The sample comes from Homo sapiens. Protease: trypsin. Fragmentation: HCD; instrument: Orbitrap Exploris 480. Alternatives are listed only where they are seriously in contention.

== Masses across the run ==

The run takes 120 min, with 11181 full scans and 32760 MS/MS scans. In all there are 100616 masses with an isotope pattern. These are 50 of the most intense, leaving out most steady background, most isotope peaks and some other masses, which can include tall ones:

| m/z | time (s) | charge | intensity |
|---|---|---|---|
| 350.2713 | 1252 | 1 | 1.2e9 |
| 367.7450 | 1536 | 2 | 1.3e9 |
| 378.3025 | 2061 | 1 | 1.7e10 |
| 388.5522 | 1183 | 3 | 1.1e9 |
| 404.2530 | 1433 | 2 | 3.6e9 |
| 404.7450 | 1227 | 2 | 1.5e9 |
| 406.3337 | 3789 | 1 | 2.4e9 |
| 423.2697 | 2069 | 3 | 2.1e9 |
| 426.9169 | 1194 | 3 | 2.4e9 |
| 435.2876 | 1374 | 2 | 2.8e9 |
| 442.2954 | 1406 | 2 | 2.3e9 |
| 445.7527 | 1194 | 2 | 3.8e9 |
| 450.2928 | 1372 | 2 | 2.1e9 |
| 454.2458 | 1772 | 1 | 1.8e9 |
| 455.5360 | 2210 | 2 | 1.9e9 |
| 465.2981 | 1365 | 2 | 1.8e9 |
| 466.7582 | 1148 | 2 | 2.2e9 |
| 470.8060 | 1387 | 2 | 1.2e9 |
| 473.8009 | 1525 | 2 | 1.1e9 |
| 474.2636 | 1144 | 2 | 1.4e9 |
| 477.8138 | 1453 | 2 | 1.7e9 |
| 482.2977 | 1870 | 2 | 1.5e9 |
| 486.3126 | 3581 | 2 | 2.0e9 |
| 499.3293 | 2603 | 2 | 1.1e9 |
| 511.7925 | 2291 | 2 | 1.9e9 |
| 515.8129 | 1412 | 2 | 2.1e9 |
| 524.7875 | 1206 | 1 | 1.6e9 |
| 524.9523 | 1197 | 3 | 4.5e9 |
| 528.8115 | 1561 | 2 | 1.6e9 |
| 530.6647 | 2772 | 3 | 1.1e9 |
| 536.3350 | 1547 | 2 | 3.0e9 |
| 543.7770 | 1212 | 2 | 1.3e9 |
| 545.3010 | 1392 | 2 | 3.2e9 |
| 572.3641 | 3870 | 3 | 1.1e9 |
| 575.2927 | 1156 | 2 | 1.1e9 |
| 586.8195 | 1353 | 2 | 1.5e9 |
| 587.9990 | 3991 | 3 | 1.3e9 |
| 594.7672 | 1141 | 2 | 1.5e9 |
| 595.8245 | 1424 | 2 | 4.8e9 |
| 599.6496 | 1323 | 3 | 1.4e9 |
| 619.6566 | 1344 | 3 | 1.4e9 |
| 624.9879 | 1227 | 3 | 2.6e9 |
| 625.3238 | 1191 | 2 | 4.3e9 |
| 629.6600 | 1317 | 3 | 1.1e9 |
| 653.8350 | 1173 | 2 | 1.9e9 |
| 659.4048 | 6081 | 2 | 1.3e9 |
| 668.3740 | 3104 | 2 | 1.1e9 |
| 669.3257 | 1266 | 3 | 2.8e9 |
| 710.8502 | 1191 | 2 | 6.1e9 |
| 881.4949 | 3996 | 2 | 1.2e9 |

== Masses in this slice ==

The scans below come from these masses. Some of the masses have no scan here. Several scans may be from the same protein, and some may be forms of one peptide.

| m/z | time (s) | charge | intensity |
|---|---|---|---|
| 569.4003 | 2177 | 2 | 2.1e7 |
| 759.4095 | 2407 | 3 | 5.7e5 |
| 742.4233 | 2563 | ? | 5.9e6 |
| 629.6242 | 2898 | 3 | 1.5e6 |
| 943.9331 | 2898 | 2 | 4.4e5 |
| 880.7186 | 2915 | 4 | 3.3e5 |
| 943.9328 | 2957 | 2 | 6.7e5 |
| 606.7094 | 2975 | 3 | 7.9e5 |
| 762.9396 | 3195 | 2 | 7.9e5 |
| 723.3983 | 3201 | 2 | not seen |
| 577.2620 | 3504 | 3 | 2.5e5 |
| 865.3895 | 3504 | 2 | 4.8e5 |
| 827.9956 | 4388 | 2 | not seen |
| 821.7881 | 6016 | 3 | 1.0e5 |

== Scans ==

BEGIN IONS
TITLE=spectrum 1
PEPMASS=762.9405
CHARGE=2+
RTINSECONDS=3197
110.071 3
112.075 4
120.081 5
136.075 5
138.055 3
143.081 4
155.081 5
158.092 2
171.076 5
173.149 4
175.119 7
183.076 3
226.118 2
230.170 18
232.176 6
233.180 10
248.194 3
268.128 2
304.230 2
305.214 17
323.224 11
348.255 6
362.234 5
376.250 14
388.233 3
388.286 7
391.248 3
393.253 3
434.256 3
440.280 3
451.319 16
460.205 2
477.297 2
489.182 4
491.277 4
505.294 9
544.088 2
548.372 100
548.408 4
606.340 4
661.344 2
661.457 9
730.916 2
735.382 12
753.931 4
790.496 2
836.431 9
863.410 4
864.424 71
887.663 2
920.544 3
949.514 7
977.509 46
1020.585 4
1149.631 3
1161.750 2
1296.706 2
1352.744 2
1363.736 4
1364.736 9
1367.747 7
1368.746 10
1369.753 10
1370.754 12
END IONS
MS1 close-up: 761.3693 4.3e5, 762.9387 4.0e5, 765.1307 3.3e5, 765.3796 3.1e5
Putative peptide: (tmtpro)-AETEEIPK(tmtpro) (confidence 0.99)
Source protein: Rho-associated protein kinase 1 (ROCK1, Q13464)
Peak assignments:
451.319  y1
548.372  y2
661.457  y3
790.496  y4
1020.585  y6
1149.631  y7
376.250  b1
505.294  b2
606.340  b3
735.382  b4
864.424  b5
977.509  b6
348.255  a1
477.297  a2
836.431  a5
949.514  a6
753.931  p-H2O++
489.182  int(ETEE)
305.214  whole tag

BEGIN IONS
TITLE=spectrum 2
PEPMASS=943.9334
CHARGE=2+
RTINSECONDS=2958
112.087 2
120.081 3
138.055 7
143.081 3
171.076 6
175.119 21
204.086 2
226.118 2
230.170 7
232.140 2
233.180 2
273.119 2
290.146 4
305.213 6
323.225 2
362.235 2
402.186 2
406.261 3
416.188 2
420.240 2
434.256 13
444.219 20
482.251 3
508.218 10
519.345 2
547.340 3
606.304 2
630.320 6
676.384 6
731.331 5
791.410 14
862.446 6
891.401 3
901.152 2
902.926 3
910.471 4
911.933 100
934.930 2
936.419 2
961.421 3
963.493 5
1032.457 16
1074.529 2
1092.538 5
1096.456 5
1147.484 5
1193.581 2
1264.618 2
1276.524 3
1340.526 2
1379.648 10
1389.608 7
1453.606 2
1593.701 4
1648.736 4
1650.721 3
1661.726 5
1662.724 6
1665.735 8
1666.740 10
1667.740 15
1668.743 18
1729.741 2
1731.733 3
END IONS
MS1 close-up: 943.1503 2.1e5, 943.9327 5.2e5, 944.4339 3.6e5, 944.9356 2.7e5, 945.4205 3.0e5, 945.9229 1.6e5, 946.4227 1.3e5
Putative peptide: (tmtpro)-ELEDATETADAM(ox)N(deam)R (confidence 0.99)
Source protein: Myosin-9 (MYH9, P35579)
Peak assignments:
175.119  y1
290.146  y2
508.218  y4
1096.456  y10
1340.526  y12
1453.606  y13
434.256  b1
547.340  b2
676.384  b3
791.410  b4
862.446  b5
963.493  b6
1092.538  b7
1193.581  b8
1264.618  b9
1379.648  b10
273.119  y2-NH3
444.219  y4-CH4SO
731.331  y7-CH4SO
961.421  y9-CH4SO
1032.457  y10-CH4SO
1147.484  y11-CH4SO
1276.524  y12-CH4SO
1389.608  y13-CH4SO
1074.529  b7-H2O
406.261  a1
519.345  a2
911.933  p-CH4SO++
934.930  p-H2O++
112.087  imm(R-NH3)
305.213  whole tag

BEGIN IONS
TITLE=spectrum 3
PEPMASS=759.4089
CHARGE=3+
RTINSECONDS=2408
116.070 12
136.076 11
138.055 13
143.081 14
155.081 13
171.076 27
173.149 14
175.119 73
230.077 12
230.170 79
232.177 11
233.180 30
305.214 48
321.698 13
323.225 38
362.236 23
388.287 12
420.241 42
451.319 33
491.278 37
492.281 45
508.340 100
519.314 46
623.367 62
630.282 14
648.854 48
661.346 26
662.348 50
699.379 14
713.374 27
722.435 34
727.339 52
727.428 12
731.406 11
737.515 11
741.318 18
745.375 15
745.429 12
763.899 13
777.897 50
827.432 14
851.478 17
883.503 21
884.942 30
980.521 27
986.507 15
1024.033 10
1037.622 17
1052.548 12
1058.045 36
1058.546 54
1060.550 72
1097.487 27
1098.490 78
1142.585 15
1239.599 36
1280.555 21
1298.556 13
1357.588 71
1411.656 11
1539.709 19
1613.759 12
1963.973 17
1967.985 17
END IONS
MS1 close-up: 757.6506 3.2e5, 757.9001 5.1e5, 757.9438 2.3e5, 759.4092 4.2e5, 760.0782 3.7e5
Putative peptide: (tmtpro)-K(tmtpro)GAGDGSDEEVDGK(tmtpro) (confidence 0.99)
Source protein: Myosin-9 (MYH9, P35579)
Peak assignments:
451.319  y1
508.340  y2
623.367  y3
722.435  y4
851.478  y5
980.521  y6
1239.599  y9
1411.656  y11
1539.709  y13
737.515  b1
1037.622  b5
519.314  b5++
648.854  b8++
713.374  b9++
777.897  b10++
827.432  b11++
884.942  b12++
230.077  int(GDG)
305.214  whole tag

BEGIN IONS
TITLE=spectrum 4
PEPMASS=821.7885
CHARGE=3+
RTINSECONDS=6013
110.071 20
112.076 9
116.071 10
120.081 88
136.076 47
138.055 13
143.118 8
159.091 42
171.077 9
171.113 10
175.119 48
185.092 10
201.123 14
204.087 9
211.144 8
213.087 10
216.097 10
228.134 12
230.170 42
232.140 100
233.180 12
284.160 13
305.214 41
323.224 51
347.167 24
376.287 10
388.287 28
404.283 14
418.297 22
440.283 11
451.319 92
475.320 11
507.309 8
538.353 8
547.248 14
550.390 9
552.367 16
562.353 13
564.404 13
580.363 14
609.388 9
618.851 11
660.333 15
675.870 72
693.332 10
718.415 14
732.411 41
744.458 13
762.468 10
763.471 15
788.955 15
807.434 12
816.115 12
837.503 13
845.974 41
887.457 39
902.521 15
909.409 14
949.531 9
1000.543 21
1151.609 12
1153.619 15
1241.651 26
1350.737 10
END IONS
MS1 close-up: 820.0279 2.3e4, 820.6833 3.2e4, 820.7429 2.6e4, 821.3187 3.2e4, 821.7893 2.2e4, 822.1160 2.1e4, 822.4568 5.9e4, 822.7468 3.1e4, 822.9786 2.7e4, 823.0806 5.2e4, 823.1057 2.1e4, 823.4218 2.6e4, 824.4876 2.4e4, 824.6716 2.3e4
Putative peptide: (tmtpro)-ERFSPLTTNLINLLAEN(deam)GR (confidence 0.98)
Source protein: ATP synthase peripheral stalk subunit OSCP, mitochondrial (ATP5PO, P48047)
Peak assignments:
175.119  y1
232.140  y2
347.167  y3
547.248  y5
660.333  y6
887.457  y8
1000.543  y9
618.851  b8++
1350.737  b9
675.870  b9++
732.411  b10++
788.955  b11++
845.974  b12++
902.521  b13++
807.434  b4-NH3
816.115  p-NH3+++
185.092  int(SP)
211.144  int(PL)
216.097  int(TN)
228.134  int(NL)
120.081  imm(F)
305.214  whole tag

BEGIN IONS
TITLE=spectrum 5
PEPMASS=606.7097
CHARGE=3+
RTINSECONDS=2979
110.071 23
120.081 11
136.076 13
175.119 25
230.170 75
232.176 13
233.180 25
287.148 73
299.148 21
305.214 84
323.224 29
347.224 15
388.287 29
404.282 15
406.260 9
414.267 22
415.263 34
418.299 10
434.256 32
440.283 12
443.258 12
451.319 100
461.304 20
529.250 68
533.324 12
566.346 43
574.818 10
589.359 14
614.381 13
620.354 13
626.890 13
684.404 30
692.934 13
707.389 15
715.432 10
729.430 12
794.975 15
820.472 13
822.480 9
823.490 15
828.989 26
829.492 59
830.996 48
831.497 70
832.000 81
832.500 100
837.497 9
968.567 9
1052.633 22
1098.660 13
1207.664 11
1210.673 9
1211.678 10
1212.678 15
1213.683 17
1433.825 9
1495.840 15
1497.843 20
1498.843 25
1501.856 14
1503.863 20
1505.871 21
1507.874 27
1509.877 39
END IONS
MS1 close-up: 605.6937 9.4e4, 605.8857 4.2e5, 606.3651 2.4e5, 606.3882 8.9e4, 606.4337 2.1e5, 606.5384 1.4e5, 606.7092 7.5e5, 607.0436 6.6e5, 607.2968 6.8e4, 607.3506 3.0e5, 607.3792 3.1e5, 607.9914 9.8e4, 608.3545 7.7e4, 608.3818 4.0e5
Putative peptide: (tmtpro)-EVSSLK(tmtpro)N(deam)K(tmtpro) (confidence 0.99)
Source protein: Myosin-9 (MYH9, P35579)
Peak assignments:
451.319  y1
566.346  y2
692.934  y7++
434.256  b1
533.324  b2
620.354  b3
707.389  b4
820.472  b5
626.890  b6++
684.404  b7++
406.260  a1
305.214  whole tag

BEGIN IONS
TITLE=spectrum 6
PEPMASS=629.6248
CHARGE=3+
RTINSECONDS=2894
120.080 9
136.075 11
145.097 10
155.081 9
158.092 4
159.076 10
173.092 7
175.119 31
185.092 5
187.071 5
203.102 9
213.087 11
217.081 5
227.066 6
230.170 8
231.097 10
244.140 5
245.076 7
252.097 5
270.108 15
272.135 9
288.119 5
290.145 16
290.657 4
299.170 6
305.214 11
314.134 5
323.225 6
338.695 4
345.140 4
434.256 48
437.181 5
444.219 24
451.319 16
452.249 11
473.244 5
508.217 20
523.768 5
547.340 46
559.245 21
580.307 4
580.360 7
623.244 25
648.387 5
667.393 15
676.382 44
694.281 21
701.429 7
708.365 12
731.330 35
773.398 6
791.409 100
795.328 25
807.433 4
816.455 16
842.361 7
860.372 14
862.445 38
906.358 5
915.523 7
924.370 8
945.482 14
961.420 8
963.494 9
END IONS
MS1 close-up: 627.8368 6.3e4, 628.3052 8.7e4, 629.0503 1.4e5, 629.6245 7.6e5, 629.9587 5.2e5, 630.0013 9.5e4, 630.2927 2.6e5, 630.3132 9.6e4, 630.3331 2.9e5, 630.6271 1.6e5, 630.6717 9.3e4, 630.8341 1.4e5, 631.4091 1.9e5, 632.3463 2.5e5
The same neutral mass as scan 2, in a different charge state. Recurring here: scan 2's b2, b3, b4, b5, b6, y1, y2 and y4.
Putative peptide: (tmtpro)-ELEDATETADAM(ox)N(deam)R (confidence 0.99)
Source protein: Myosin-9 (MYH9, P35579)
Peak assignments:
175.119  y1
290.145  y2
437.181  y3
508.217  y4
623.244  y5
694.281  y6
795.328  y7
924.370  y8
434.256  b1
547.340  b2
676.382  b3
791.409  b4
862.445  b5
963.494  b6
158.092  y1-NH3
272.135  y2-H2O
444.219  y4-CH4SO
559.245  y5-CH4SO
731.330  y7-CH4SO
860.372  y8-CH4SO
906.358  y8-H2O
961.420  y9-CH4SO
773.398  b4-H2O
945.482  b6-H2O
648.387  a3
145.097  int(AT-CO)
155.081  int(AT-H2O)
159.076  int(DA-CO)
173.092  int(AT)
187.071  int(DA)
203.102  int(TE-CO)
213.087  int(TE-H2O)
217.081  int(ED-CO)
227.066  int(ED-H2O)
231.097  int(TE)
245.076  int(ED)
270.108  int(DAT-H2O)
288.119  int(DAT)
305.214  whole tag

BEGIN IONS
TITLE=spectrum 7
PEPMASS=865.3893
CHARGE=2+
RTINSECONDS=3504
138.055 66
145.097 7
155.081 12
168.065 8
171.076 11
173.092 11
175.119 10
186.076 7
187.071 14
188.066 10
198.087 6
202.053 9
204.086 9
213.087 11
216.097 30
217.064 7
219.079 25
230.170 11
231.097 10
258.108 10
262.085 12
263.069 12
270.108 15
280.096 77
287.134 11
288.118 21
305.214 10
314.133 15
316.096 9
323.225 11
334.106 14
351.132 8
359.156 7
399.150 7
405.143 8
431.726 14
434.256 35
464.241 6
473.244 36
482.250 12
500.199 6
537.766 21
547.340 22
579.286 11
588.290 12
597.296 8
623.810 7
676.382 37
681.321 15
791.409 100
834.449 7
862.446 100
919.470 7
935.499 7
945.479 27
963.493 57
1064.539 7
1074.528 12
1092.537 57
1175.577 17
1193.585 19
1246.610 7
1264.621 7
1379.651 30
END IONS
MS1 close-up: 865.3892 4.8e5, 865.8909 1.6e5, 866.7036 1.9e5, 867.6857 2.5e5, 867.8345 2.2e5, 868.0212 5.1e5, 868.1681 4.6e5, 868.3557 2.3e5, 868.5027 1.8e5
Compared with scan 2, this peptide measures about 157.09 Da lighter. The peaks in common include that scan's b3, b4, b5, b6, b7, b8, b9 and b10. Shifted by that mass: that scan's y4 to 351.132 (y3 here).
Putative peptide: (tmtpro)-ELEDATETADAM(ox)N (confidence 0.99)
Source protein: Myosin-9 (MYH9, P35579)
Peak assignments:
280.096  y2
351.132  y3
434.256  b1
547.340  b2
676.382  b3
791.409  b4
862.446  b5
963.493  b6
1092.537  b7
1193.585  b8
1264.621  b9
1379.651  b10
216.097  y2-CH4SO
262.085  y2-H2O
263.069  y2-NH3
287.134  y3-CH4SO
334.106  y3-NH3
945.479  b6-H2O
1074.528  b7-H2O
1175.577  b8-H2O
1246.610  b9-H2O
834.449  a5
935.499  a6
1064.539  a7
145.097  int(AT-CO)
155.081  int(AT-H2O)
173.092  int(AT)
187.071  int(DA)
213.087  int(TE-H2O)
219.079  int(AM(ox))
231.097  int(TE)
258.108  int(ADA)
270.108  int(DAT-H2O)
288.118  int(DAT)
359.156  int(TADA)
405.143  int(ADAM(ox))
305.214  whole tag

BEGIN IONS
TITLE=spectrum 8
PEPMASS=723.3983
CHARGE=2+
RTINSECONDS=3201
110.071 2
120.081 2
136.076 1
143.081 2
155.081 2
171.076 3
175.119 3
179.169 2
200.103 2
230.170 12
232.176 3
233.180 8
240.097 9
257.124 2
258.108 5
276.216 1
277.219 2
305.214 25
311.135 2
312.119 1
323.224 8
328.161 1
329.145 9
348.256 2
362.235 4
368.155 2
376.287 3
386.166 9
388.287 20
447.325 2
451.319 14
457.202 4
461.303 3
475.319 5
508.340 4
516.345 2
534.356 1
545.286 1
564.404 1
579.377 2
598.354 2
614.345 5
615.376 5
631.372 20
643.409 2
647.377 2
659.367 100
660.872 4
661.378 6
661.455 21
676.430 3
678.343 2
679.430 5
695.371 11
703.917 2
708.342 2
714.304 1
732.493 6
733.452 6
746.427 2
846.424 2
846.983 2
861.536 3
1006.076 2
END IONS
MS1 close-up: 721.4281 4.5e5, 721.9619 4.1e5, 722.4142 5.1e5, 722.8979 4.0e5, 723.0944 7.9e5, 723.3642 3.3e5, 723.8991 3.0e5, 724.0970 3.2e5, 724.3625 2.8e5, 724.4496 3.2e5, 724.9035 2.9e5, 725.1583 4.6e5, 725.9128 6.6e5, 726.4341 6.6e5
Putative peptide: (ac)-SQAGAQEAPIK(tmtpro) (confidence 0.99)
Source protein: Musculoskeletal embryonic nuclear protein 1 (MUSTN1, Q8IVN3)
Peak assignments:
451.319  y1
564.404  y2
661.455  y3
732.493  y4
861.536  y5
258.108  b2
329.145  b3
386.166  b4
457.202  b5
714.304  b7
240.097  b2-H2O
311.135  b3-H2O
312.119  b3-NH3
368.155  b4-H2O
200.103  int(AGA)
257.124  int(QAG)
328.161  int(QAGA)
305.214  whole tag

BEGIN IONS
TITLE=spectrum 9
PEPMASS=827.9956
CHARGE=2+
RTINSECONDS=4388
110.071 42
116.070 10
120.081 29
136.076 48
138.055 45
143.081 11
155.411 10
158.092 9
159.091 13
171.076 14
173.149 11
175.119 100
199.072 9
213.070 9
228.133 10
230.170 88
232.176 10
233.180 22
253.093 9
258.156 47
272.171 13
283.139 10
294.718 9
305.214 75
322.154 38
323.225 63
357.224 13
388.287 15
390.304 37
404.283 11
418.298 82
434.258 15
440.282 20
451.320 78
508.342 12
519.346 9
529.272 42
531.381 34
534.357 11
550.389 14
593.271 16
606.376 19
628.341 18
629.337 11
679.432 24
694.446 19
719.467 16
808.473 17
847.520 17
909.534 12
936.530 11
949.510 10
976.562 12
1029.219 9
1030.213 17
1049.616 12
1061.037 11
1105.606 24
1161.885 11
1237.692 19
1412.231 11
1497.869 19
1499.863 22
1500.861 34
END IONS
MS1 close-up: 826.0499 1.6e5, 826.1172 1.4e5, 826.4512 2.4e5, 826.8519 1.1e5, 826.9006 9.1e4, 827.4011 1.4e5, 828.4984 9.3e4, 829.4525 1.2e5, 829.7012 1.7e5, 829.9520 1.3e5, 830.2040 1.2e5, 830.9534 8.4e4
Putative peptide: (tmtpro)-ITSLQEEVK(tmtpro) (confidence 0.99)
Source protein: Rho-associated protein kinase 1 (ROCK1, Q13464)
Peak assignments:
451.320  y1
550.389  y2
679.432  y3
808.473  y4
936.530  y5
1049.616  y6
1237.692  y8
418.298  b1
519.346  b2
606.376  b3
719.467  b4
847.520  b5
976.562  b6
1105.606  b7
390.304  a1
305.214  whole tag

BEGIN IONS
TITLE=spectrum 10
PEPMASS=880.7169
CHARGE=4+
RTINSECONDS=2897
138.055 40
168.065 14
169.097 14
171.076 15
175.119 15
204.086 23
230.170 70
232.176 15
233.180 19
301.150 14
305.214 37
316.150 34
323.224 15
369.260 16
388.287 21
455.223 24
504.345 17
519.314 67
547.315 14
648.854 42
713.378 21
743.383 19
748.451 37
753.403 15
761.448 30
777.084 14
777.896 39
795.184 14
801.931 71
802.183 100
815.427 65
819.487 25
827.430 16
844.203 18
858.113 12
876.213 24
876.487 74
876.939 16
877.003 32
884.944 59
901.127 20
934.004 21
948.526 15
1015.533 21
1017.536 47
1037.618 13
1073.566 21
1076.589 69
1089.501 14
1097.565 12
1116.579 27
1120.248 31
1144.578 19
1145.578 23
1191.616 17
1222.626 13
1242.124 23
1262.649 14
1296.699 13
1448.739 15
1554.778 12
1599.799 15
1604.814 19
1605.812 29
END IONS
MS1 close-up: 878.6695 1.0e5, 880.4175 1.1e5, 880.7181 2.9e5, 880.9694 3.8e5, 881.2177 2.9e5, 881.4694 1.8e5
Compared with scan 3, this peptide measures about 1243.63 Da heavier. Recurring here: that scan's b5, b5++, b8++, b9++, b10++, b11++ and b12++.
Putative peptide: (tmtpro)-K(tmtpro)GAGDGSDEEVDGK(tmtpro)ADGAEAK(tmtpro)PAE (confidence 0.99)
Source protein: Myosin-9 (MYH9, P35579)
Peak assignments:
316.150  y3
748.451  y4
819.487  y5
948.526  y6
1076.589  y8
1191.616  y9
1262.649  y10
876.487  y12++
934.004  y13++
1242.124  y19++
369.260  b1++
1037.618  b5
519.314  b5++
1296.699  b8
648.854  b8++
713.378  b9++
1554.778  b10
777.896  b10++
827.430  b11++
884.944  b12++
753.403  b14+++
777.084  b15+++
1222.626  b16++
815.427  b16+++
858.113  b18+++
901.127  b19+++
876.213  p-H2O++++
169.097  int(PA)
504.345  int(K(tmtpro)A)
305.214  whole tag

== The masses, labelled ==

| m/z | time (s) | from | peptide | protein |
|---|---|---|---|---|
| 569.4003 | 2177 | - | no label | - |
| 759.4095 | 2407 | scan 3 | (tmtpro)-K(tmtpro)GAGDGSDEEVDGK(tmtpro) | MYH9 |
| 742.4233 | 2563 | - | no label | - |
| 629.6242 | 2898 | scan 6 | (tmtpro)-ELEDATETADAM(ox)N(deam)R | MYH9 |
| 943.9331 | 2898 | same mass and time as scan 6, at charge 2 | (tmtpro)-ELEDATETADAM(ox)N(deam)R | MYH9 |
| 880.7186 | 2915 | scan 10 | (tmtpro)-K(tmtpro)GAGDGSDEEVDGK(tmtpro)ADGAEAK(tmtpro)PAE | MYH9 |
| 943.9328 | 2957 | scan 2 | (tmtpro)-ELEDATETADAM(ox)N(deam)R | MYH9 |
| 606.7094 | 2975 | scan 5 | (tmtpro)-EVSSLK(tmtpro)N(deam)K(tmtpro) | MYH9 |
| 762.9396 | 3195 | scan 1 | (tmtpro)-AETEEIPK(tmtpro) | ROCK1 |
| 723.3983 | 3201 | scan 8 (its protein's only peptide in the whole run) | (ac)-SQAGAQEAPIK(tmtpro) | MUSTN1 (rests on one peptide) |
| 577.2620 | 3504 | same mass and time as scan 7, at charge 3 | (tmtpro)-ELEDATETADAM(ox)N | MYH9 |
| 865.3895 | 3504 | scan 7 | (tmtpro)-ELEDATETADAM(ox)N | MYH9 |
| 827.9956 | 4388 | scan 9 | (tmtpro)-ITSLQEEVK(tmtpro) | ROCK1 |
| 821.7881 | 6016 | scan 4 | (tmtpro)-ERFSPLTTNLINLLAEN(deam)GR | ATP5PO |

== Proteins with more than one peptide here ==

- Scans 1 and 9: 2 peptides of Rho-associated protein kinase 1 (ROCK1, Q13464). These scans cover residues 631-639 and 1187-1194 of its 1354 residues.
- Scans 2, 3, 5, 6, 7 and 10: 5 peptides of Myosin-9 (MYH9, P35579). These scans cover residues 1899-1920 and 1937-1960 of its 1960 residues.